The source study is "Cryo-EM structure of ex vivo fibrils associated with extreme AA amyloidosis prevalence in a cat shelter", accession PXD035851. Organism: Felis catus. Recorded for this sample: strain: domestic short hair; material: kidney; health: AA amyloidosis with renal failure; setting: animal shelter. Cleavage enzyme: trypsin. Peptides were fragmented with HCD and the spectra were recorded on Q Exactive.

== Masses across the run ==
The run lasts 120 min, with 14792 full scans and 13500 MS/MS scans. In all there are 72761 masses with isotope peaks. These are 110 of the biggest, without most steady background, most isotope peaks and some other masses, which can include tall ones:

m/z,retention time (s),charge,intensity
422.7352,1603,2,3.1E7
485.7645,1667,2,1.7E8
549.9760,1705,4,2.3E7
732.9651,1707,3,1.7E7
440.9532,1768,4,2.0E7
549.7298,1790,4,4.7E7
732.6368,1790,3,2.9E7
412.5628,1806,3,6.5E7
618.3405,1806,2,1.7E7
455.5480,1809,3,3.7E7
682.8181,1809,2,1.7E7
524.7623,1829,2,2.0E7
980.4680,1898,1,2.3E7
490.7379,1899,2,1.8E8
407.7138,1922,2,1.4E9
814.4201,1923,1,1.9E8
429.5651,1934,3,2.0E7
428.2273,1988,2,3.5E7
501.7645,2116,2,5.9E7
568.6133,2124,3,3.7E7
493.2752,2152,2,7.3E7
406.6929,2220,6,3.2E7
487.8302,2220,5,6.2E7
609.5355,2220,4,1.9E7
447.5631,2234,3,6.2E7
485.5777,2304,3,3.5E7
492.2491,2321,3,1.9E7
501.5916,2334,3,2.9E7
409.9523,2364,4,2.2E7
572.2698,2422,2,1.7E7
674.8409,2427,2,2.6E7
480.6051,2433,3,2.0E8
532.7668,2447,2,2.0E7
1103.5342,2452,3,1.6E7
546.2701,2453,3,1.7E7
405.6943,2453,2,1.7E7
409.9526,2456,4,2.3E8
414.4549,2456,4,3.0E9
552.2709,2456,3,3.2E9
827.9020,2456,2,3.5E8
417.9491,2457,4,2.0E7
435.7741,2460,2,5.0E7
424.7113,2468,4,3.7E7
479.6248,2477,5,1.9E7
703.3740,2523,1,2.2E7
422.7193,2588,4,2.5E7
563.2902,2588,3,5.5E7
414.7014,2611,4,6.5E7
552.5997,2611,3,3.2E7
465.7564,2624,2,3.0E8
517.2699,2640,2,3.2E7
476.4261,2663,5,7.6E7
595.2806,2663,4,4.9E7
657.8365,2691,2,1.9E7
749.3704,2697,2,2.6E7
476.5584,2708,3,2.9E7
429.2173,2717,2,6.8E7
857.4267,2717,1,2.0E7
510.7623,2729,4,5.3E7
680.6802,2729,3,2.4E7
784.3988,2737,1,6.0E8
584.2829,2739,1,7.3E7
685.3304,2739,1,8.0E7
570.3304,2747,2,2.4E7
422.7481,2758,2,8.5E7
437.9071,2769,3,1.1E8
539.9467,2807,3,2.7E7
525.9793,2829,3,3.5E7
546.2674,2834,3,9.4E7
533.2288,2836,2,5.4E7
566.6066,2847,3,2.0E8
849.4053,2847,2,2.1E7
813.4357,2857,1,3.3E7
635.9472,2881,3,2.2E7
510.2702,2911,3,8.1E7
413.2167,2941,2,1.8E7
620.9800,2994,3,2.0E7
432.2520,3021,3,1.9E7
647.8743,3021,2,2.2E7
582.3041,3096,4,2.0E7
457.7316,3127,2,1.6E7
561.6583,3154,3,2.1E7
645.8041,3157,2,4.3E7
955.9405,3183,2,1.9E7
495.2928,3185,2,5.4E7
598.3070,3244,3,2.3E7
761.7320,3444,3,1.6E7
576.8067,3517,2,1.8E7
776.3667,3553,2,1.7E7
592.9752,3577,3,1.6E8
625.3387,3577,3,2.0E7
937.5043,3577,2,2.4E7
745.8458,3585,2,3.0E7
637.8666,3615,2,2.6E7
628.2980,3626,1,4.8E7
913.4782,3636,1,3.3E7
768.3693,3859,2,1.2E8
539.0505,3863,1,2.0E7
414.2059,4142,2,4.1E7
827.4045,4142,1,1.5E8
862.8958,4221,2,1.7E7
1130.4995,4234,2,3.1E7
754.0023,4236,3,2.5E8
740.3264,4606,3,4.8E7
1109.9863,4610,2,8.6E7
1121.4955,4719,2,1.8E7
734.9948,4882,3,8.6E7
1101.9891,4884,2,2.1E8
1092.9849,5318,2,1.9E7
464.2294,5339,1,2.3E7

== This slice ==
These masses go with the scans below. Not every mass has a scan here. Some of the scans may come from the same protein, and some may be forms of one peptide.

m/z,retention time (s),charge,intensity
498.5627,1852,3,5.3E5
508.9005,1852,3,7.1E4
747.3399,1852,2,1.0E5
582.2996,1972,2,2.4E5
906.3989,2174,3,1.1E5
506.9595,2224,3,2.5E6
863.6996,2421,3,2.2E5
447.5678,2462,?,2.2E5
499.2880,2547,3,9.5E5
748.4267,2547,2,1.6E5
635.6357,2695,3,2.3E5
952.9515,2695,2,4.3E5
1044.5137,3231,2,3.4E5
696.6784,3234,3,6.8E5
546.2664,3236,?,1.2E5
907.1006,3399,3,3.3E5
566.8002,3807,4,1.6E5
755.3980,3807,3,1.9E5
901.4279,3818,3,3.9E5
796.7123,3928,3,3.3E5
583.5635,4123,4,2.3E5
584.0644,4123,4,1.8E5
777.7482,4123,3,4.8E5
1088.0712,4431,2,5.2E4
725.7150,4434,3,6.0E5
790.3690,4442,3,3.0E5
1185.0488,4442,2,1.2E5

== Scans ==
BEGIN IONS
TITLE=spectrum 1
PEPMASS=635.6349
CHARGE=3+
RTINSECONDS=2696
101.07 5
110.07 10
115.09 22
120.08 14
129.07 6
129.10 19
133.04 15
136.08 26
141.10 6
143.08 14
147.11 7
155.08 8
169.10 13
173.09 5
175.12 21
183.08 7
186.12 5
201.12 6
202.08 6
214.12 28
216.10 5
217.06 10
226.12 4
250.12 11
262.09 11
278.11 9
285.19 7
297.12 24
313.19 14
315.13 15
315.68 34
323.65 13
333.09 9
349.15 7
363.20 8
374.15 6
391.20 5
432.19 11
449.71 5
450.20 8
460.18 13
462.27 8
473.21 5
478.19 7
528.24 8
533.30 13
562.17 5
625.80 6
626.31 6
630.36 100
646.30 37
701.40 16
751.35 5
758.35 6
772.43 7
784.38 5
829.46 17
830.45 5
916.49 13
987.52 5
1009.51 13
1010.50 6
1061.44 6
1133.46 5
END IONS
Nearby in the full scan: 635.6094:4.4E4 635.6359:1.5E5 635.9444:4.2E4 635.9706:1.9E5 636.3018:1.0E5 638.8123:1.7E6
Top candidate: GGVVC[+57.0215]GDLC[+57.0215]ASGAAPAVTSR (very high, 99%)
From: IF rod domain-containing protein (KRT86, A0ABI8ALU6)
Fragment assignments:
175.12 y1 +R
363.20 y3 +TS
462.27 y4 +V
533.30 y5 +A
630.36 y6 +P
315.68 y6 2+
701.40 y7 +A
772.43 y8 +A
829.46 y9 +G
916.49 y10 +S
987.52 y11 +A
214.12 b3 +GGV
313.19 b4 +V
473.21 b5 +C[+57.0215]
758.35 b8 +GDL
1133.46 b12
186.12 a3
216.10 internal-ASG
333.09 internal-C[+57.0215]GD
432.19 internal-LC[+57.0215]AS
460.18 internal-DLC[+57.0215]A
133.04 immonium C(cam)

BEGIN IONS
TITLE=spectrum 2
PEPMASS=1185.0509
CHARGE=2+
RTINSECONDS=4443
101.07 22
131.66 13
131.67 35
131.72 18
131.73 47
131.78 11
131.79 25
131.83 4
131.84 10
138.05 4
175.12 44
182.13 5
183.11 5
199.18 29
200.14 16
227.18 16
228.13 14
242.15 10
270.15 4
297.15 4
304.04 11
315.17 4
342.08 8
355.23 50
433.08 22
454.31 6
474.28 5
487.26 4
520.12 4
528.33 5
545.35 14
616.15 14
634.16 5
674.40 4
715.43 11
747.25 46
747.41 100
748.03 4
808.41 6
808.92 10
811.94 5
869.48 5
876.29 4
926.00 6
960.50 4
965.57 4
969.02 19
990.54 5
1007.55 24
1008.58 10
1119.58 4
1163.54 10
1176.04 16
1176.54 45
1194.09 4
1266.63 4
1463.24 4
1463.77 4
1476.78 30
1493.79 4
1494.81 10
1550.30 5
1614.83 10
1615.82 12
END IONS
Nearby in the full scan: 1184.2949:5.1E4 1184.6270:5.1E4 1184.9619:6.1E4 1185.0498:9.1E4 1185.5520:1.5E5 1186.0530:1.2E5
Top candidate: C[+39.9949]C[+57.0215]ESNLEPLFEGYIETLRR (high, 90%)
From: IF rod domain-containing protein (KRT86, A0ABI8ALU6)
Fragment assignments:
175.12 y1 +R
545.35 y4 +TLR
674.40 y5 +E
1007.55 y8 +GYI
1493.79 y12
747.41 y12 2+
811.94 y13 2+ +E
969.02 y16 2+ +SNL
304.04 b2 +C[+39.9949]C[+57.0215]
433.08 b3 +E
520.12 b4 +S
634.16 b5 +N
747.25 b6 +L
876.29 b7 +E
528.33 y4-NH3
990.54 y8-NH3
1119.58 y9-NH3
1476.78 y12-NH3
960.50 y16-NH3 2+
616.15 b5-H2O
1176.04 prec-H2O 2+
1176.54 prec-NH3 2+
200.14 internal-NL-CO
228.13 internal-NL
297.15 internal-SNL-H2O
315.17 internal-SNL
487.26 internal-EPLF

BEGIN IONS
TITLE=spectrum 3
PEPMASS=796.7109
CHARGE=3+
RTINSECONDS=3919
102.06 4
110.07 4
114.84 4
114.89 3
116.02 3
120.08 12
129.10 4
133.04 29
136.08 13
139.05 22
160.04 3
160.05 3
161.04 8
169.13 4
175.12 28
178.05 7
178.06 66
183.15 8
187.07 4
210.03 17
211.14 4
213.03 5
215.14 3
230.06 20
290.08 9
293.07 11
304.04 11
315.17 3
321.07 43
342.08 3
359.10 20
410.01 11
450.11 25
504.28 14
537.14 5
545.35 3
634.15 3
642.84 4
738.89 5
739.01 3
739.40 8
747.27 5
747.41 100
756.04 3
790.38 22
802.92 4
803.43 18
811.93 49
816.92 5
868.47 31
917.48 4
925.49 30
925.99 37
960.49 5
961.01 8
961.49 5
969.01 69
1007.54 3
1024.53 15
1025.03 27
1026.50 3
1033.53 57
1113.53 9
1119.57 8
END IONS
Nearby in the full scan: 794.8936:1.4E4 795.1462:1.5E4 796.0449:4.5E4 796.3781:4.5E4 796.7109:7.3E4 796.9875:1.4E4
Top candidate: C[+57.0215]C[+57.0215]ESNLEPLFEGYIETLRR selected as M+2 (very high, 99%)
From: IF rod domain-containing protein (KRT86, A0ABI8ALU6)
Fragment assignments:
175.12 y1 +R
545.35 y4 +TLR
504.28 y8 2+
747.41 y12 2+
811.93 y13 2+ +E
868.47 y14 2+ +L
925.49 y15 2+ +N
969.01 y16 2+ +S
1033.53 y17 2+ +E
1113.53 y18 2+ +C[+57.0215]
321.07 b2 +C[+57.0215]C[+57.0215]
450.11 b3 +E
537.14 b4 +S
1119.57 y9-NH3
738.89 y12-NH3 2+
802.92 y13-H2O 2+
803.43 y13-NH3 2+
960.49 y16-NH3 2+
1024.53 y17-H2O 2+
1025.03 y17-NH3 2+
634.15 b5-NH3
133.04 a1
293.07 a2
790.38 prec-NH3 3+
183.15 internal-PL-CO
187.07 internal-EG
211.14 internal-PL
215.14 internal-TL
290.08 internal-C[+57.0215]E
315.17 internal-SNL
102.06 immonium E
120.08 immonium F
136.08 immonium Y
739.40 y12-NH3 2+ M+1
925.99 y15 2+ M+1

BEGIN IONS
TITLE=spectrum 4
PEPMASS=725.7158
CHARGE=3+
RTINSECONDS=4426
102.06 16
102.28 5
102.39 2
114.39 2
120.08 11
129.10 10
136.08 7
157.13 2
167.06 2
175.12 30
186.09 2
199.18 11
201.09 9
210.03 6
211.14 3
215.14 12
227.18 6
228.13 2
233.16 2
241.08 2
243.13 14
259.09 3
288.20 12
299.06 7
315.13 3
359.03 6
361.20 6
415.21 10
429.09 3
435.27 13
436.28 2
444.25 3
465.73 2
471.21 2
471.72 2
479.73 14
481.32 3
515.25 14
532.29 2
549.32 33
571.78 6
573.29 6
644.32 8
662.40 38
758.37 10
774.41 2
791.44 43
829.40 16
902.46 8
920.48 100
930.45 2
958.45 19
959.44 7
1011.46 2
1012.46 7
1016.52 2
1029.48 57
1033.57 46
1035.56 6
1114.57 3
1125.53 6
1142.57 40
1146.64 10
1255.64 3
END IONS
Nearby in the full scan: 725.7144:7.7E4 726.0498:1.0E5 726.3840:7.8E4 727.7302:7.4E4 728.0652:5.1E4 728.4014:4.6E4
Top candidate: KSDLEANAEALIEEINFLR (very high, 99%)
From: IF rod domain-containing protein (KRT86, A0ABI8ALU6)
Fragment assignments:
175.12 y1 +R
288.20 y2 +L
435.27 y3 +F
549.32 y4 +N
662.40 y5 +I
791.44 y6 +E
920.48 y7 +E
1033.57 y8 +I
1146.64 y9 +L
444.25 b4
573.29 b5 +E
644.32 b6 +A
758.37 b7 +N
829.40 b8 +A
415.21 b8 2+
958.45 b9 +E
479.73 b9 2+
1029.48 b10 +A
515.25 b10 2+
1142.57 b11 +L
571.78 b11 2+
1255.64 b12 +I
532.29 y4-NH3
774.41 y6-NH3
902.46 y7-H2O
471.21 b9-NH3 2+
1012.46 b10-NH3
1125.53 b11-NH3
930.45 a9
1114.57 a11
186.09 internal-AN
199.18 internal-LI-CO
201.09 internal-EA
215.14 internal-LE-CO
227.18 internal-LI
228.13 internal-IN
241.08 internal-EE-H2O
243.13 internal-LE
259.09 internal-EE
315.13 internal-EAN
102.06 immonium E
120.08 immonium F

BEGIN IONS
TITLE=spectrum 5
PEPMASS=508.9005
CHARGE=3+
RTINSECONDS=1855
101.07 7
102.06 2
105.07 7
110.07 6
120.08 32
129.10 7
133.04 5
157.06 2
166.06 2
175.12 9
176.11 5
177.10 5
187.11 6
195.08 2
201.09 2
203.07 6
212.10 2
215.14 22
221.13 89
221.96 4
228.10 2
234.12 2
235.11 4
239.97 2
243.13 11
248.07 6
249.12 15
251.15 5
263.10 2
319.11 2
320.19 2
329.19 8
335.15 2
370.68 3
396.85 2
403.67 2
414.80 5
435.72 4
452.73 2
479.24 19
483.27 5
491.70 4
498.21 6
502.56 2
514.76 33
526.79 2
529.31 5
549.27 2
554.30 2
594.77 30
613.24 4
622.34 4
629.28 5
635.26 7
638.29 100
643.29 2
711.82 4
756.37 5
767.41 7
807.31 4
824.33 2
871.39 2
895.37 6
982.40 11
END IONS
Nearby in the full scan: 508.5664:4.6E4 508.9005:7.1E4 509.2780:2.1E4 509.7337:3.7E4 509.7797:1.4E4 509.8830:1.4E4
Top candidate: TFSC[+57.0215]ASAC[+57.0215]GPRPGR selected as M+1 (very high, 99%)
From: a variant or close relative of IF rod domain-containing protein (KRT86, A0ABI8ALU6)
Fragment assignments:
175.12 y1 +R
329.19 y3 +PG
320.19 y6 2+ +GPR
435.72 y8 2+ +AC[+57.0215]
479.24 y9 2+ +S
514.76 y10 2+ +A
594.77 y11 2+ +C[+57.0215]
396.85 y11 3+
638.29 y12 2+ +S
711.82 y13 2+ +F
249.12 b2 +TF
622.34 y6-NH3
629.28 y12-H2O 2+
221.13 a2
502.56 prec-H2O 3+
235.11 internal-FS
248.07 internal-SC[+57.0215]
319.11 internal-SC[+57.0215]A
120.08 immonium F
133.04 immonium C(cam)

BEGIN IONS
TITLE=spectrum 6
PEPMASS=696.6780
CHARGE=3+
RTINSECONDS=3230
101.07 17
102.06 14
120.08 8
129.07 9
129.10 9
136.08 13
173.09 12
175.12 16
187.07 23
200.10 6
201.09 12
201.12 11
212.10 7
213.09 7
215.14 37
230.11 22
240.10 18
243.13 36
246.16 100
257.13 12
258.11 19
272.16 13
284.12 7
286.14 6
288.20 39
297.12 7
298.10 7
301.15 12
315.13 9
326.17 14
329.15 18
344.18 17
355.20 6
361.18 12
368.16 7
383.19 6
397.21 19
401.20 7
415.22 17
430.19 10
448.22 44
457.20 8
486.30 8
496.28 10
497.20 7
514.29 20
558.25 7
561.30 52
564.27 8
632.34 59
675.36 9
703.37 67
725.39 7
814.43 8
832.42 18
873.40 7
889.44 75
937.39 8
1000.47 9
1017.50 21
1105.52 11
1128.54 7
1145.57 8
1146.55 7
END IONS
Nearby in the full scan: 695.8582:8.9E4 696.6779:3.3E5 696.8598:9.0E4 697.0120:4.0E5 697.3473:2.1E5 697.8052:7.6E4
Top candidate: LETAVTQAEQQGEAALSDAR (very high, 99%)
From: IF rod domain-containing protein (KRT86, A0ABI8ALU6)
Fragment assignments:
175.12 y1 +R
246.16 y2 +A
361.18 y3 +D
448.22 y4 +S
561.30 y5 +L
632.34 y6 +A
703.37 y7 +A
832.42 y8 +E
889.44 y9 +G
1017.50 y10 +Q
243.13 b2 +LE
344.18 b3 +T
415.22 b4 +A
514.29 b5 +V
814.43 b8 +TQA
1000.47 y10-NH3
564.27 y11-H2O 2+
326.17 b3-H2O
397.21 b4-H2O
496.28 b5-H2O
215.14 a2
486.30 a5
173.09 internal-TA
187.07 internal-GE
200.10 internal-QA
201.09 internal-AE
201.12 internal-VT
212.10 internal-TQ-H2O
230.11 internal-TQ
240.10 internal-EQ-H2O
257.13 internal-QQ
258.11 internal-EQ
272.16 internal-TAV
297.12 internal-QGE-H2O
301.15 internal-TQA
315.13 internal-QGE
329.15 internal-QAE
401.20 internal-ETAV
430.19 internal-TQAE
457.20 internal-QAEQ
101.07 immonium Q
102.06 immonium E

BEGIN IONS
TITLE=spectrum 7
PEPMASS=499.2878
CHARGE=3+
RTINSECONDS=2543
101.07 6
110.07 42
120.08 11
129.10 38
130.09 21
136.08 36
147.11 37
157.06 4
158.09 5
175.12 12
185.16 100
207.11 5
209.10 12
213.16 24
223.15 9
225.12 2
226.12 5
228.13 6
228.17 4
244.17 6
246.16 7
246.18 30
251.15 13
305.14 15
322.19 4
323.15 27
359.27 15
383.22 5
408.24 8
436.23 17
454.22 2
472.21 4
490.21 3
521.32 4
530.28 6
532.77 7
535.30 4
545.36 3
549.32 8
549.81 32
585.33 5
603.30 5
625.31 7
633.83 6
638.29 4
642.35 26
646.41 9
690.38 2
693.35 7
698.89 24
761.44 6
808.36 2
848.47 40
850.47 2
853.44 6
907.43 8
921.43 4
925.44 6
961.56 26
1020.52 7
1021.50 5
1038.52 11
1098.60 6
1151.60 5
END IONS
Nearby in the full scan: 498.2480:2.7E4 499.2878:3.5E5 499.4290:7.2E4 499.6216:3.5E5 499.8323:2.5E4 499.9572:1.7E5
Top candidate: VLNAHISDTSVIVK (very high, 99%)
From: IF rod domain-containing protein (KRT86, A0ABI8ALU6)
Fragment assignments:
147.11 y1 +K
246.18 y2 +V
359.27 y3 +I
545.36 y5 +SV
646.41 y6 +T
761.44 y7 +D
848.47 y8 +S
961.56 y9 +I
1098.60 y10 +H
549.81 y10 2+
585.33 y11 2+ +A
642.35 y12 2+ +N
698.89 y13 2+ +L
213.16 b2 +VL
535.30 b5 +NAH
1038.52 b10
129.10 y1-H2O
130.09 y1-NH3
228.17 y2-H2O
633.83 y12-NH3 2+
690.38 y13-NH3 2+
1020.52 b10-H2O
185.16 a2
209.10 internal-AH
223.15 internal-HI-CO
228.13 internal-LN
251.15 internal-HI
322.19 internal-AHI
323.15 internal-NAH
436.23 internal-LNAH
110.07 immonium H

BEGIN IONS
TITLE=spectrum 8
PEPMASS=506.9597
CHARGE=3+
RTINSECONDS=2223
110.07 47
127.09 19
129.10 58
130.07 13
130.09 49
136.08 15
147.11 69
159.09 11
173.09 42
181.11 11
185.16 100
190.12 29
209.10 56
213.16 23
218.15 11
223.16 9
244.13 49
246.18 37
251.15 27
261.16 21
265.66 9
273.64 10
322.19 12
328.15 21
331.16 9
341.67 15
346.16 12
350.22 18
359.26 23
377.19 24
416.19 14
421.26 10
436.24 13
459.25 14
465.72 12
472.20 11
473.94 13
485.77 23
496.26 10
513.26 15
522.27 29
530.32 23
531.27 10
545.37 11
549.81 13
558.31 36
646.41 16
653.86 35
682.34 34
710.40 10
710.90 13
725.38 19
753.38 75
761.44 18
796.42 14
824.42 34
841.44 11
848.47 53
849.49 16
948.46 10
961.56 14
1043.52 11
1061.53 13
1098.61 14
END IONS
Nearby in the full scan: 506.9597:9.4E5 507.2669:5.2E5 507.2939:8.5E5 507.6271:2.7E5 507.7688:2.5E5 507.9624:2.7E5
Top candidate: VLHAHISDTSVIVK (very high, 99%)
From: a variant or close relative of IF rod domain-containing protein (KRT86, A0ABI8ALU6)
Fragment assignments:
147.11 y1 +K
246.18 y2 +V
359.26 y3 +I
545.37 y5 +SV
646.41 y6 +T
761.44 y7 +D
848.47 y8 +S
961.56 y9 +I
1098.61 y10 +H
549.81 y10 2+
653.86 y12 2+ +HA
436.24 y12 3+
710.40 y13 2+ +L
473.94 y13 3+
213.16 b2 +VL
350.22 b3 +H
421.26 b4 +A
558.31 b5 +H
1061.53 b10
531.27 b10 2+
129.10 y1-H2O
130.09 y1-NH3
1043.52 b10-H2O
522.27 b10-H2O 2+
185.16 a2
530.32 a5
181.11 internal-HA-CO
209.10 internal-HA
223.16 internal-LH-CO
251.15 internal-LH
322.19 internal-LHA
346.16 internal-HAH
459.25 internal-LHAH
110.07 immonium H
710.90 y13 2+ M+1

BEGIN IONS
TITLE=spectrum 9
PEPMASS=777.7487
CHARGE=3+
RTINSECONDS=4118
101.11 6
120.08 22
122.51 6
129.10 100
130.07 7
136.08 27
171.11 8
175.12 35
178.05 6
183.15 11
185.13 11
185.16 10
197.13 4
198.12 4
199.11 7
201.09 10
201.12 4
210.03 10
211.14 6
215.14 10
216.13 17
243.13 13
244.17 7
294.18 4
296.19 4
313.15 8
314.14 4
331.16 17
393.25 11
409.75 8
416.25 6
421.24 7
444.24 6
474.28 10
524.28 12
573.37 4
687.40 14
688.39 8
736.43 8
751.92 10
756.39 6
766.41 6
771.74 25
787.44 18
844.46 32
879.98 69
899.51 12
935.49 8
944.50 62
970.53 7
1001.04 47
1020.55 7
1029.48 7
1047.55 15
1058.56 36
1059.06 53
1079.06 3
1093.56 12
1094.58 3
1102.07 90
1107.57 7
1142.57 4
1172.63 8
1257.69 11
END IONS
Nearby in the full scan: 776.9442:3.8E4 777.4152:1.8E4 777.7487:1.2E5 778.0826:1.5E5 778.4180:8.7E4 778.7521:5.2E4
Compared with scan 4, the neutral mass is about 156.10 Da heavier. Recurring here: scan 4's b4, b10, b11 and y1.
Top candidate: KSDLEANAEALIEEINFLRR (very high, 99%)
From: IF rod domain-containing protein (KRT86, A0ABI8ALU6)
Fragment assignments:
175.12 y1 +R
296.19 y4 2+ +FLR
409.75 y6 2+ +IN
474.28 y7 2+ +E
687.40 y11 2+
751.92 y12 2+ +E
787.44 y13 2+ +A
844.46 y14 2+ +N
879.98 y15 2+ +A
944.50 y16 2+ +E
1001.04 y17 2+ +L
1058.56 y18 2+ +D
1102.07 y19 2+ +S
216.13 b2 +KS
331.16 b3 +D
444.24 b4 +L
1029.48 b10
1142.57 b11 +L
1079.06 b19 2+
688.39 y5-NH3
1172.63 y9-NH3
935.49 y16-H2O 2+
1093.56 y19-NH3 2+
198.12 b2-H2O
199.11 b2-NH3
313.15 b3-H2O
314.14 b3-NH3
101.11 a1
416.25 a4
771.74 prec-H2O 3+
185.13 internal-AL
201.09 internal-EA
215.14 internal-LE-CO
243.13 internal-LE
120.08 immonium F
1059.06 y18 2+ M+1

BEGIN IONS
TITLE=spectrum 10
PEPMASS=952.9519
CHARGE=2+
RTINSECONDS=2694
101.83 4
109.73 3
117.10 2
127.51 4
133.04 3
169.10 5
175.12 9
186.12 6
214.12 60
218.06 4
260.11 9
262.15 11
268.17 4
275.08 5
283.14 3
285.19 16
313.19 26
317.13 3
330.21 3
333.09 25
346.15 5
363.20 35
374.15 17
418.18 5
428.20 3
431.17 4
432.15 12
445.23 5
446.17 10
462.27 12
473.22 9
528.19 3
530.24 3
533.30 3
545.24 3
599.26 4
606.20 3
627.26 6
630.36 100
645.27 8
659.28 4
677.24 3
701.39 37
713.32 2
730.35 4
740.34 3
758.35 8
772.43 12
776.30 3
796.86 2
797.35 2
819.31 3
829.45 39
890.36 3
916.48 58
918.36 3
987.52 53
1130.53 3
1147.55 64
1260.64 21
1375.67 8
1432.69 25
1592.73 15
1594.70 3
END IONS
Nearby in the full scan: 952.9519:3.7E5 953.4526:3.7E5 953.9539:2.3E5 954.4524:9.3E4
The same neutral mass as scan 1, in a different charge state and at about the same time. Shared peaks include that scan's y4, y5, y6, y7, y8, y9, y10 and y11.
Top candidate: GGVVC[+57.0215]GDLC[+57.0215]ASGAAPAVTSR (very high, 99%)
From: IF rod domain-containing protein (KRT86, A0ABI8ALU6)
Fragment assignments:
175.12 y1 +R
262.15 y2 +S
363.20 y3 +T
462.27 y4 +V
533.30 y5 +A
630.36 y6 +P
701.39 y7 +A
772.43 y8 +A
829.45 y9 +G
916.48 y10 +S
987.52 y11 +A
1147.55 y12 +C[+57.0215]
1260.64 y13 +L
1375.67 y14 +D
1432.69 y15 +G
796.86 y16 2+ +C[+57.0215]
214.12 b3 +GGV
313.19 b4 +V
473.22 b5 +C[+57.0215]
530.24 b6 +G
645.27 b7 +D
758.35 b8 +L
1130.53 y12-NH3
627.26 b7-H2O
740.34 b8-H2O
186.12 a3
285.19 a4
445.23 a5
730.35 a8
169.10 internal-AP
218.06 internal-C[+57.0215]G
260.11 internal-VC[+57.0215]
268.17 internal-PAV
317.13 internal-VC[+57.0215]G
333.09 internal-C[+57.0215]GD
432.15 internal-VC[+57.0215]GD
446.17 internal-C[+57.0215]GDL
133.04 immonium C(cam)

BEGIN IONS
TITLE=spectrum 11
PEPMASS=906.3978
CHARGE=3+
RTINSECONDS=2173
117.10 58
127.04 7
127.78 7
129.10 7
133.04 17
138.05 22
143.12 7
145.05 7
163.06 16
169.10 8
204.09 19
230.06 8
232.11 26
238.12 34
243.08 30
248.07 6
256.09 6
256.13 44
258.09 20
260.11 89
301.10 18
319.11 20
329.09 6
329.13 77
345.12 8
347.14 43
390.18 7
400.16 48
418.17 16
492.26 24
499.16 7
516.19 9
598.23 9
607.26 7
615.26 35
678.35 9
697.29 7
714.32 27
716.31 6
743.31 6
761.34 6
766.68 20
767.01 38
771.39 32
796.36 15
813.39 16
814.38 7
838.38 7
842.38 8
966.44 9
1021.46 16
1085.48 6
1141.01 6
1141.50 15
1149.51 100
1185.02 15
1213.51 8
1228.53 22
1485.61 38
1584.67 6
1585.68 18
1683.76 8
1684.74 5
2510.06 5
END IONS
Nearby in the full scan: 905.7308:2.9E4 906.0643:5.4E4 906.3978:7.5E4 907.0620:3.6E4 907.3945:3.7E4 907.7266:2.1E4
Top candidate: VC[+57.0215]SAPC[+57.0215]SGNVVVGTNSC[+57.0215]GAC[+57.0215]SVGC[+57.0215]KK selected as M+2 (high, 90%)
From: IF rod domain-containing protein (KRT86, A0ABI8ALU6)
Fragment assignments:
492.26 y4
678.35 y6 +SV
838.38 y7 +C[+57.0215]
966.44 y9 +GA
1213.51 y11 +SC[+57.0215]
607.26 y11 2+
1485.61 y14 +GTN
743.31 y14 2+
1584.67 y15 +V
1683.76 y16 +V
842.38 y16 2+
1149.51 y22 2+
1185.02 y23 2+ +A
1228.53 y24 2+ +S
260.11 b2 +VC[+57.0215]
347.14 b3 +S
418.17 b4 +A
129.10 y1-H2O
238.12 y4-NH3 2+
1141.01 y22-NH3 2+
329.13 b3-H2O
400.16 b4-H2O
232.11 a2
390.18 a4
169.10 internal-AP
230.06 internal-C[+57.0215]S-H2O
248.07 internal-C[+57.0215]S
256.13 internal-SAP
258.09 internal-PC[+57.0215]
301.10 internal-C[+57.0215]SA-H2O
319.11 internal-C[+57.0215]SA
345.12 internal-PC[+57.0215]S
516.19 internal-PC[+57.0215]SGN
615.26 internal-PC[+57.0215]SGNV
133.04 immonium C(cam)
1141.50 y22-NH3 2+ M+1
1585.68 y15 M+1

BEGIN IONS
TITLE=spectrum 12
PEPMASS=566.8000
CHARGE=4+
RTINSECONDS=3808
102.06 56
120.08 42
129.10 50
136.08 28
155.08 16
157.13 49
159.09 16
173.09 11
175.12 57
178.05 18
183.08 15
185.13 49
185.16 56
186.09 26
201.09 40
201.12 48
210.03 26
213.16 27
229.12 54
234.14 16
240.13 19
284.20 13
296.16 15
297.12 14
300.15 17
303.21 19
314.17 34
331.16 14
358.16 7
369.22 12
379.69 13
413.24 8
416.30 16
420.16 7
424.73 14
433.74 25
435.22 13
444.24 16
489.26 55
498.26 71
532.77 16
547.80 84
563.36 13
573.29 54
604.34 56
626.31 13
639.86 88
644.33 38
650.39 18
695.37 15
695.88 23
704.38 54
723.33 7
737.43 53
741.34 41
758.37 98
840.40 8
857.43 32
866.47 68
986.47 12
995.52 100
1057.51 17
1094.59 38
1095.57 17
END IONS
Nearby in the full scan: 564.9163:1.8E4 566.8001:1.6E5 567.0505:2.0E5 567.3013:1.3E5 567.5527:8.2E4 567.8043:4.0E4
Top candidate: KSDLEANVEALVEESSFLKR (very high, 99%)
From: a variant or close relative of IF rod domain-containing protein (KRT86, A0ABI8ALU6)
Fragment assignments:
175.12 y1 +R
303.21 y2 +K
416.30 y3 +L
563.36 y4 +F
650.39 y5 +S
737.43 y6 +S
369.22 y6 2+
866.47 y7 +E
433.74 y7 2+
995.52 y8 +E
498.26 y8 2+
1094.59 y9 +V
547.80 y9 2+
604.34 y10 2+ +L
639.86 y11 2+ +A
704.38 y12 2+ +E
331.16 b3 +KSD
444.24 b4 +L
573.29 b5 +E
644.33 b6 +A
758.37 b7 +N
379.69 b7 2+
857.43 b8 +V
986.47 b9 +E
1057.51 b10 +A
424.73 y7-H2O 2+
489.26 y8-H2O 2+
695.37 y12-H2O 2+
626.31 b6-H2O
741.34 b7-NH3
840.40 b8-NH3
157.13 internal-AL-CO
173.09 internal-EA-CO
183.08 internal-EA-H2O
185.13 internal-AL
185.16 internal-LV-CO
186.09 internal-AN
201.09 internal-EA
201.12 internal-DL-CO
213.16 internal-LV
229.12 internal-DL
284.20 internal-ALV
296.16 internal-LEA-H2O
300.15 internal-VEA
314.17 internal-LEA
358.16 internal-DLE
413.24 internal-VEAL
102.06 immonium E
120.08 immonium F

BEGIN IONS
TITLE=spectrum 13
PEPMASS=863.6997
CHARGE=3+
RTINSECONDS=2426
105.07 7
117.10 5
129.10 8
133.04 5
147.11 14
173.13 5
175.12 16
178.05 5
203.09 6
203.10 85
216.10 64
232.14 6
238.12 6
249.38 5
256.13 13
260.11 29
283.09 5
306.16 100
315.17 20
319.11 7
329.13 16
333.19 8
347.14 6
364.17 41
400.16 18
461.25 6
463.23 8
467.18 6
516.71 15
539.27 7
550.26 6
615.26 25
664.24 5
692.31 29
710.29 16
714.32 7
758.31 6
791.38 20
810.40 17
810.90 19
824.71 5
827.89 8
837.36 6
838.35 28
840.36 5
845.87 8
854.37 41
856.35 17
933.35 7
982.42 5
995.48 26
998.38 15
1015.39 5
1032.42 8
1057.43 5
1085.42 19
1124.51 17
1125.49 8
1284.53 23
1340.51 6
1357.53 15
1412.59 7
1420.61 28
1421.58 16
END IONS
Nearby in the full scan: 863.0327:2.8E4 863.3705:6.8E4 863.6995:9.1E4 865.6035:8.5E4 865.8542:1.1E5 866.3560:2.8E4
Top candidate: VC[+57.0215]SAPC[+57.0215]SGNVVVGTNSC[+57.0215]GAC[+57.0215]SVGC[+57.0215]K selected as M+2 (very high, 99%)
From: IF rod domain-containing protein (KRT86, A0ABI8ALU6)
Fragment assignments:
147.11 y1 +K
364.17 y3 +GC[+57.0215]
463.23 y4 +V
550.26 y5 +S
710.29 y6 +C[+57.0215]
838.35 y8 +GA
998.38 y9 +C[+57.0215]
1085.42 y10 +S
1357.53 y13 +GTN
260.11 b2 +VC[+57.0215]
347.14 b3 +S
933.35 b9
1032.42 b10 +V
129.10 y1-H2O
1340.51 y13-NH3
329.13 b3-H2O
400.16 b4-H2O
1015.39 b10-NH3
238.12 internal-SAP-H2O
256.13 internal-SAP
319.11 internal-C[+57.0215]SA
615.26 internal-PC[+57.0215]SGNV
133.04 immonium C(cam)

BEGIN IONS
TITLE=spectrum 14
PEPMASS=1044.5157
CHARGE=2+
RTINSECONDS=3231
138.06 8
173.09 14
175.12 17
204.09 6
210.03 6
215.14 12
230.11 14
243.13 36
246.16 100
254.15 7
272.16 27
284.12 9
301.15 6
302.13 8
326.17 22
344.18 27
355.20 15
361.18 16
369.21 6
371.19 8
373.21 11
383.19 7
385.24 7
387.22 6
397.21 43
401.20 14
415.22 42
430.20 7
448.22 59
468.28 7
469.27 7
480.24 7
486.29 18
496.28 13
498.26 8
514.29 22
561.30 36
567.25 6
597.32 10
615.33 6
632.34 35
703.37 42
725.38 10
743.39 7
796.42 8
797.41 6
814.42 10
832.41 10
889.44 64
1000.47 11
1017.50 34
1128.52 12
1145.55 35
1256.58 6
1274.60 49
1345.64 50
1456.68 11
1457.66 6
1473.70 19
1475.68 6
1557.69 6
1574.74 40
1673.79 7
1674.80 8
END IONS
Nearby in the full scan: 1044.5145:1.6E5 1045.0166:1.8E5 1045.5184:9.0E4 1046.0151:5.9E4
Same neutral mass as scan 6, in a different charge state and at about the same time. Shared peaks include that scan's y3, y4, y5, y6, y7, y8, y9 and y10.
Top candidate: LETAVTQAEQQGEAALSDAR (very high, 99%)
From: IF rod domain-containing protein (KRT86, A0ABI8ALU6)
Fragment assignments:
175.12 y1 +R
246.16 y2 +A
361.18 y3 +D
448.22 y4 +S
561.30 y5 +L
632.34 y6 +A
703.37 y7 +A
832.41 y8 +E
889.44 y9 +G
1017.50 y10 +Q
1145.55 y11 +Q
1274.60 y12 +E
1345.64 y13 +A
1473.70 y14 +Q
1574.74 y15 +T
243.13 b2 +LE
344.18 b3 +T
415.22 b4 +A
514.29 b5 +V
615.33 b6 +T
743.39 b7 +Q
814.42 b8 +A
1000.47 y10-NH3
1128.52 y11-NH3
1256.58 y12-H2O
326.17 b3-H2O
397.21 b4-H2O
496.28 b5-H2O
597.32 b6-H2O
725.38 b7-H2O
796.42 b8-H2O
797.41 b8-NH3
215.14 a2
387.22 a4
486.29 a5
173.09 internal-TA
230.11 internal-TQ
254.15 internal-TAV-H2O
272.16 internal-TAV
284.12 internal-ETA-H2O
301.15 internal-TQA
302.13 internal-ETA
373.21 internal-TAVT
401.20 internal-ETAV
430.20 internal-TQAE

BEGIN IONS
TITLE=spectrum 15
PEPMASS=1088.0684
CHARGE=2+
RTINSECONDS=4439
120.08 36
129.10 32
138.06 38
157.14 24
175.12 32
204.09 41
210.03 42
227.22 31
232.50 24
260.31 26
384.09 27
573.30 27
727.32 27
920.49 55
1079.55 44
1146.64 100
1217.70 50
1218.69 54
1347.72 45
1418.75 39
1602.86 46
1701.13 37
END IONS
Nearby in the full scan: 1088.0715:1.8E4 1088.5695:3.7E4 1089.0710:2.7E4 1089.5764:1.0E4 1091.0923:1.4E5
Same neutral mass as scan 4, at another charge and at about the same time. Recurring here: that scan's b5, y1, y7 and y9.
Top candidate: KSDLEANAEALIEEINFLR (high, 90%)
From: IF rod domain-containing protein (KRT86, A0ABI8ALU6)
Fragment assignments:
175.12 y1 +R
920.49 y7
1146.64 y9 +LI
1217.70 y10 +A
1602.86 y14
573.30 b5
1079.55 prec-NH3 2+
120.08 immonium F
1218.69 y10 M+1

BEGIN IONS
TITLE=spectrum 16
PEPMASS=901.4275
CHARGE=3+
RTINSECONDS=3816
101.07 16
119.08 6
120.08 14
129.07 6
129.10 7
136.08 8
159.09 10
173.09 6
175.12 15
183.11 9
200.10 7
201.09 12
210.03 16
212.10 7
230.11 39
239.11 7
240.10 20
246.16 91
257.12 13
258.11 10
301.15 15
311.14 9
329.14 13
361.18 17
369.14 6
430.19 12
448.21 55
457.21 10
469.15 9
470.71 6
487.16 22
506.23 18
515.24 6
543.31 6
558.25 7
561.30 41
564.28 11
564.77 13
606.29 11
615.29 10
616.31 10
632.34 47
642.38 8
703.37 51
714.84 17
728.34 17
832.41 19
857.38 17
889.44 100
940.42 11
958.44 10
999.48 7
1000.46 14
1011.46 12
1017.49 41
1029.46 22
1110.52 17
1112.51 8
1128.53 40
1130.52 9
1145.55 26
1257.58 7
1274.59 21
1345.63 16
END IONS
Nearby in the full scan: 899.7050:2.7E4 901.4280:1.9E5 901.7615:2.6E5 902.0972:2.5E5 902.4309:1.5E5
Top candidate: C[+57.0215]Q[-17.0265]NTKLETAVTQAEQQGEAALSDAR (low, 40%); else C[+57.0215]QN[-17.0265]TKLETAVTQAEQQGEAALSDAR (very low, 35%)
From: IF rod domain-containing protein (KRT86, A0ABI8ALU6), if the peptide is right
Fragment assignments under the best match:
175.12 y1 +R
246.16 y2 +A
361.18 y3 +D
448.21 y4 +S
561.30 y5 +L
632.34 y6 +A
703.37 y7 +A
832.41 y8 +E
889.44 y9 +G
1017.49 y10 +Q
1145.55 y11 +Q
1274.59 y12 +E
1345.63 y13 +A
487.16 b4
728.34 b6 +KL
857.38 b7 +E
1029.46 b9 +TA
515.24 b9 2+
1128.53 b10 +V
564.77 b10 2+
615.29 b11 2+ +T
714.84 b13 2+ +QA
1000.46 b18 2+
999.48 y10-H2O
564.28 y11-H2O 2+
1257.58 y12-NH3
469.15 b4-H2O
940.42 b8-H2O
470.71 b8-H2O 2+
1011.46 b9-H2O
506.23 b9-H2O 2+
1110.52 b10-H2O
606.29 b11-H2O 2+
173.09 internal-TA
200.10 internal-QA
201.09 internal-AE
212.10 internal-TQ-H2O
230.11 internal-TQ
240.10 internal-EQ-H2O
257.12 internal-QQ
258.11 internal-EQ
301.15 internal-TQA
311.14 internal-QAE-H2O
329.14 internal-QAE
430.19 internal-TQAE
457.21 internal-QAEQ
101.07 immonium Q

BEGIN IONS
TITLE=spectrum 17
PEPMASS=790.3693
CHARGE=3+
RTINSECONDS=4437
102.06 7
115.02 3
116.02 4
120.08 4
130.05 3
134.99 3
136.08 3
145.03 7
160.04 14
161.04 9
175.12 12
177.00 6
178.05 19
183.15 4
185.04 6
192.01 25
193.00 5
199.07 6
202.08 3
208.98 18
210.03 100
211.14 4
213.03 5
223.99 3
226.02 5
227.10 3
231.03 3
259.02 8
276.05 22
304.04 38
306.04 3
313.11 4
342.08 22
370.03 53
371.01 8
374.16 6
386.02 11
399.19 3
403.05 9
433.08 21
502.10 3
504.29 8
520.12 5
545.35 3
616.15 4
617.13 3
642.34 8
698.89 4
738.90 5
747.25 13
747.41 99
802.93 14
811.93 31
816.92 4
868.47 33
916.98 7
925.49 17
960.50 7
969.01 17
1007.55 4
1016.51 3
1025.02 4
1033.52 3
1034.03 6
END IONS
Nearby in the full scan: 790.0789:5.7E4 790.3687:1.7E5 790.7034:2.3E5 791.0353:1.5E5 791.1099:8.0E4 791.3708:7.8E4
Top candidate: no reliable match

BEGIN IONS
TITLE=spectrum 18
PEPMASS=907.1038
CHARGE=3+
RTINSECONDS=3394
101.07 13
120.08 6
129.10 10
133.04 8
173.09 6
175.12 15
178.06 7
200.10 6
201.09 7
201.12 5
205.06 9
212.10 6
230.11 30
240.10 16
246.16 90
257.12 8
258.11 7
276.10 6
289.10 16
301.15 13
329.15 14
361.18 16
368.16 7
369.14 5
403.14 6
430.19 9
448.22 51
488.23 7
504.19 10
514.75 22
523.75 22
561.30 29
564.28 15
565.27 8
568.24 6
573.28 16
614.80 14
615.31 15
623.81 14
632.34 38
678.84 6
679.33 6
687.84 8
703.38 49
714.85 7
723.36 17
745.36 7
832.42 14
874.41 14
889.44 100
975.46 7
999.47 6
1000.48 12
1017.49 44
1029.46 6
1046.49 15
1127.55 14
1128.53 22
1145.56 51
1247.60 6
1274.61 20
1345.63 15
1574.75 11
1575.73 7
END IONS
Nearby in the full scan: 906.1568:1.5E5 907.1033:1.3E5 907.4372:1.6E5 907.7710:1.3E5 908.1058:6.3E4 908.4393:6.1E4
Against scan 14, the neutral mass is about 631.27 Da heavier. Shared peaks include that scan's y5, y6, y7, y8, y9, y10, y12 and y13. Moved by the same mass: that scan's b2 to 874.41 (b7 here), b3 to 975.46 (b8 here), b4 to 1046.49 (b9 here), b5 to 1145.56 (b10 here).
Top candidate: C[+57.0215]QNTKLETAVTQAEQQGEAALSDAR (very high, 99%)
From: IF rod domain-containing protein (KRT86, A0ABI8ALU6)
Fragment assignments:
175.12 y1 +R
246.16 y2 +A
361.18 y3 +D
448.22 y4 +S
561.30 y5 +L
632.34 y6 +A
703.38 y7 +A
832.42 y8 +E
889.44 y9 +G
1017.49 y10 +Q
1274.61 y12 +EQ
1345.63 y13 +A
289.10 b2 +C[+57.0215]Q
403.14 b3 +N
504.19 b4 +T
745.36 b6 +KL
874.41 b7 +E
975.46 b8 +T
488.23 b8 2+
1046.49 b9 +A
523.75 b9 2+
1145.56 b10 +V
573.28 b10 2+
623.81 b11 2+ +T
687.84 b12 2+ +Q
723.36 b13 2+ +A
1574.75 b14 +E
615.31 y6-NH3
1000.48 y10-NH3
1029.46 b9-NH3
514.75 b9-H2O 2+
1127.55 b10-H2O
1128.53 b10-NH3
564.28 b10-H2O 2+
614.80 b11-H2O 2+
678.84 b12-H2O 2+
679.33 b12-NH3 2+
714.85 b13-NH3 2+
133.04 a1
173.09 internal-TA
200.10 internal-QA
201.09 internal-AE
201.12 internal-VT
212.10 internal-TQ-H2O
230.11 internal-TQ
240.10 internal-EQ-H2O
257.12 internal-QQ
258.11 internal-EQ
301.15 internal-TQA
329.15 internal-QAE
430.19 internal-TQAE
101.07 immonium Q

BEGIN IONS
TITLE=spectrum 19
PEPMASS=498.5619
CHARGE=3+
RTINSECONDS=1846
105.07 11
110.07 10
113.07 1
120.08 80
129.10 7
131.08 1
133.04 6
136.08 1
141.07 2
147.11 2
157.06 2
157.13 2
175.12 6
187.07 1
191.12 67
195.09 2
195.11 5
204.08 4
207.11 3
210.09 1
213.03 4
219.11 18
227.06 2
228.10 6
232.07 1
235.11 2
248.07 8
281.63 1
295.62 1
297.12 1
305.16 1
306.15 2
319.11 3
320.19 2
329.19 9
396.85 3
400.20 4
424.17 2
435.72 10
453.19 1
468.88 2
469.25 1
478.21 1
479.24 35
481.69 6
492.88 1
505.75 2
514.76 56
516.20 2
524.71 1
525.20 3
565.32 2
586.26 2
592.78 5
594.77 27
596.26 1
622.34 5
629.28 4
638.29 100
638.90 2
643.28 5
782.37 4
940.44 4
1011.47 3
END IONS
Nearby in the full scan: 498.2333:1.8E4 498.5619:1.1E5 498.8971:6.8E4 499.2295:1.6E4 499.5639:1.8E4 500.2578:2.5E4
Top candidate: AFSC[+57.0215]ASAC[+57.0215]GPRPGR (very high, 99%)
From: IF rod domain-containing protein (KRT86, A0ABI8ALU6)
Fragment assignments:
175.12 y1 +R
329.19 y3 +PG
320.19 y6 2+ +GPR
400.20 y7 2+ +C[+57.0215]
435.72 y8 2+ +A
479.24 y9 2+ +S
514.76 y10 2+ +A
594.77 y11 2+ +C[+57.0215]
396.85 y11 3+
638.29 y12 2+ +S
219.11 b2 +AF
306.15 b3 +S
565.32 y5-NH3
622.34 y6-NH3
782.37 y7-NH3
940.44 y9-NH3
1011.47 y10-NH3
505.75 y10-H2O 2+
629.28 y12-H2O 2+
191.12 a2
492.88 prec-NH3 3+
204.08 internal-C[+57.0215]A-CO
207.11 internal-FS-CO
232.07 internal-C[+57.0215]A
235.11 internal-FS
248.07 internal-SC[+57.0215]
319.11 internal-SC[+57.0215]A
120.08 immonium F
133.04 immonium C(cam)

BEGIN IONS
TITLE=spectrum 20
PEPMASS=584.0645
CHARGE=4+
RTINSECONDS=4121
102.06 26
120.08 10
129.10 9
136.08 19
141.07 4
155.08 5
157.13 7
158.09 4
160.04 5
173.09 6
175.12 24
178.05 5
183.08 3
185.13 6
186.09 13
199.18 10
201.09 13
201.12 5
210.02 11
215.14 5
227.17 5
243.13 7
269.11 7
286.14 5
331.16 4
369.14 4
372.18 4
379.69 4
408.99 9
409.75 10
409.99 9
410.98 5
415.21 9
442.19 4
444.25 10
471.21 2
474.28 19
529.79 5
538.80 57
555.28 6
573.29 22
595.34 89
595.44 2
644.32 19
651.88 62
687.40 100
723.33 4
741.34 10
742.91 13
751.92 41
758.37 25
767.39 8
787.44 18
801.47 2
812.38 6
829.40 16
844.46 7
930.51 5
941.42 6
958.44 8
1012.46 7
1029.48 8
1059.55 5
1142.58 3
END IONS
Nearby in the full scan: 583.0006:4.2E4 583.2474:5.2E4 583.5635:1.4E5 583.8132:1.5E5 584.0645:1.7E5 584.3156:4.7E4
Top candidate: KSDLEANAEALIEEINFLRR selected as M+2 (very high, 99%)
From: IF rod domain-containing protein (KRT86, A0ABI8ALU6)
Fragment assignments:
175.12 y1 +R
409.75 y6 2+
474.28 y7 2+ +E
538.80 y8 2+ +E
595.34 y9 2+ +I
651.88 y10 2+ +L
687.40 y11 2+ +A
751.92 y12 2+ +E
787.44 y13 2+ +A
844.46 y14 2+ +N
331.16 b3 +KSD
444.25 b4 +L
573.29 b5 +E
644.32 b6 +A
758.37 b7 +N
379.69 b7 2+
829.40 b8 +A
415.21 b8 2+
958.44 b9 +E
1029.48 b10 +A
1142.58 b11 +L
158.09 y1-NH3
801.47 y6-NH3
930.51 y7-NH3
1059.55 y8-NH3
529.79 y8-H2O 2+
742.91 y12-H2O 2+
555.28 b5-H2O
741.34 b7-NH3
812.38 b8-NH3
941.42 b9-NH3
471.21 b9-NH3 2+
1012.46 b10-NH3
157.13 internal-AL-CO
173.09 internal-EA-CO
183.08 internal-EA-H2O
185.13 internal-AL
186.09 internal-AN
199.18 internal-LI-CO
201.09 internal-EA
215.14 internal-LE-CO
227.17 internal-LI
243.13 internal-LE
372.18 internal-IEE
102.06 immonium E
120.08 immonium F

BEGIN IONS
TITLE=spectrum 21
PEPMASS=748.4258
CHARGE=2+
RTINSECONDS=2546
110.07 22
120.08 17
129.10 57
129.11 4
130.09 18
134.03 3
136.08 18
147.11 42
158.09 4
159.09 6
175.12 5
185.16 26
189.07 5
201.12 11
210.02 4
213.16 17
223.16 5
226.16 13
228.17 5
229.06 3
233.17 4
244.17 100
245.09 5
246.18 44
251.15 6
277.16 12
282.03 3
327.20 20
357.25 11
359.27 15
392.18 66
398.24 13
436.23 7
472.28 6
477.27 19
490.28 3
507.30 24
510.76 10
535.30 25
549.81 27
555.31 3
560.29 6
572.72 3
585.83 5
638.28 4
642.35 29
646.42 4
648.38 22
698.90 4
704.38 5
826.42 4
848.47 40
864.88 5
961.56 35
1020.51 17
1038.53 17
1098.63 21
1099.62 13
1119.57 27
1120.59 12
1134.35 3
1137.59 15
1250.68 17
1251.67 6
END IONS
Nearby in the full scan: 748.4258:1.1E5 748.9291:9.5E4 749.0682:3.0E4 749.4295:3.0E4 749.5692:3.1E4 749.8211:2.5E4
Same neutral mass as scan 7, in a different charge state and at about the same time. Recurring here: that scan's y2, y3, y6, y8, y9, y10 2+, y12 2+ and y13 2+.
Top candidate: VLNAHISDTSVIVK (very high, 99%)
From: IF rod domain-containing protein (KRT86, A0ABI8ALU6)
Fragment assignments:
147.11 y1 +K
246.18 y2 +V
359.27 y3 +I
646.42 y6 +TSV
848.47 y8 +SD
961.56 y9 +I
549.81 y10 2+ +H
642.35 y12 2+ +NA
698.90 y13 2+ +L
213.16 b2 +VL
327.20 b3 +N
398.24 b4 +A
535.30 b5 +H
648.38 b6 +I
1038.53 b10
1137.59 b11 +V
1250.68 b12 +I
129.10 y1-H2O
130.09 y1-NH3
228.17 y2-H2O
472.28 y9-H2O 2+
1020.51 b10-H2O
510.76 b10-H2O 2+
1119.57 b11-H2O
560.29 b11-H2O 2+
185.16 a2
507.30 a5
201.12 internal-IS
223.16 internal-HI-CO
251.15 internal-HI
110.07 immonium H

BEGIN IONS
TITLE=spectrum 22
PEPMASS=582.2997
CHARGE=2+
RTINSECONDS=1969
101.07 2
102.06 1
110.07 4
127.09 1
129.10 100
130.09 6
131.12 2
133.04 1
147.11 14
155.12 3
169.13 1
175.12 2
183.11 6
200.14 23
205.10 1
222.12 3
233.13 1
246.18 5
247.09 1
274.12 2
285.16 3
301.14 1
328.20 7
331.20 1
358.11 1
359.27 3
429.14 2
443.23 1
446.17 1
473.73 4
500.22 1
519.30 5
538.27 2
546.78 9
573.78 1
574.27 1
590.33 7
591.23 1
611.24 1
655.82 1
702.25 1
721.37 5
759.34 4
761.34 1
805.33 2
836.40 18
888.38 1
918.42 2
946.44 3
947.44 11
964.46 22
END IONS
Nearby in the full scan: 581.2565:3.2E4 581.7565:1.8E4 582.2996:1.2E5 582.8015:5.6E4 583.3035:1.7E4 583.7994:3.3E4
Top candidate: AKQDMAC[+57.0215]LVK (very high, 99%)
From: IF rod domain-containing protein (KRT86, A0ABI8ALU6)
Fragment assignments:
147.11 y1 +K
246.18 y2 +V
359.27 y3 +L
519.30 y4 +C[+57.0215]
590.33 y5 +A
721.37 y6 +M
836.40 y7 +D
964.46 y8 +Q
546.78 y9 2+ +K
200.14 b2 +AK
328.20 b3 +Q
443.23 b4 +D
805.33 b7 +MAC[+57.0215]
918.42 b8 +L
129.10 y1-H2O
130.09 y1-NH3
946.44 y8-H2O
947.44 y8-NH3
473.73 y8-H2O 2+
538.27 y9-NH3 2+
183.11 b2-NH3
573.78 prec-NH3 2+
274.12 internal-C[+57.0215]L
446.17 internal-QDMA
101.07 immonium Q
133.04 immonium C(cam)

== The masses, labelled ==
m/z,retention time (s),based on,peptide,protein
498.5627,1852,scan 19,AFSC[+57.0215]ASAC[+57.0215]GPRPGR,KRT86
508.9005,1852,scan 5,TFSC[+57.0215]ASAC[+57.0215]GPRPGR selected as M+1,a variant or close relative of KRT86
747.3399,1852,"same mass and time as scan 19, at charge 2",AFSC[+57.0215]ASAC[+57.0215]GPRPGR,KRT86
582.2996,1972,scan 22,AKQDMAC[+57.0215]LVK,KRT86
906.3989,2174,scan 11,VC[+57.0215]SAPC[+57.0215]SGNVVVGTNSC[+57.0215]GAC[+57.0215]SVGC[+57.0215]KK selected as M+2,KRT86
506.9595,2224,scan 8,VLHAHISDTSVIVK,a variant or close relative of KRT86
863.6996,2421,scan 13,VC[+57.0215]SAPC[+57.0215]SGNVVVGTNSC[+57.0215]GAC[+57.0215]SVGC[+57.0215]K selected as M+2,KRT86
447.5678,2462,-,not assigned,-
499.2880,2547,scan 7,VLNAHISDTSVIVK,KRT86
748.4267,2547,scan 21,VLNAHISDTSVIVK,KRT86
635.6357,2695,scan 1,GGVVC[+57.0215]GDLC[+57.0215]ASGAAPAVTSR,KRT86
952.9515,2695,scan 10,GGVVC[+57.0215]GDLC[+57.0215]ASGAAPAVTSR,KRT86
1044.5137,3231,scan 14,LETAVTQAEQQGEAALSDAR,KRT86
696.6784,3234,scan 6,LETAVTQAEQQGEAALSDAR,KRT86
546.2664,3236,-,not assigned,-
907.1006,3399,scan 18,C[+57.0215]QNTKLETAVTQAEQQGEAALSDAR,KRT86
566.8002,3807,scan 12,KSDLEANVEALVEESSFLKR,a variant or close relative of KRT86
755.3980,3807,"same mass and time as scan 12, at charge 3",KSDLEANVEALVEESSFLKR,a variant or close relative of KRT86
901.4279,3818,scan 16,C[+57.0215]Q[-17.0265]NTKLETAVTQAEQQGEAALSDAR (only a guess),"KRT86, if the peptide is right"
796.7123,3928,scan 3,C[+57.0215]C[+57.0215]ESNLEPLFEGYIETLRR selected as M+2,KRT86
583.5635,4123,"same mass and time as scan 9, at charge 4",KSDLEANAEALIEEINFLRR,KRT86
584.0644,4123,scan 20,KSDLEANAEALIEEINFLRR selected as M+2,KRT86
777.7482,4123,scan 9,KSDLEANAEALIEEINFLRR,KRT86
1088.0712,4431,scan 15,KSDLEANAEALIEEINFLR,KRT86
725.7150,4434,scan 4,KSDLEANAEALIEEINFLR,KRT86
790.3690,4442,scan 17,not assigned,-
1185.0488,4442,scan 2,C[+39.9949]C[+57.0215]ESNLEPLFEGYIETLRR,KRT86

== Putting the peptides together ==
- Scans 1, 2, 3, 4, 5, 6, 7, 8, 9, 10, 11, 12, 13, 14, 15, 18, 19, 20, 21 and 22: 14 peptides of IF rod domain-containing protein (KRT86, A0ABI8ALU6) or of its close relatives. Scan 16 may belong here too.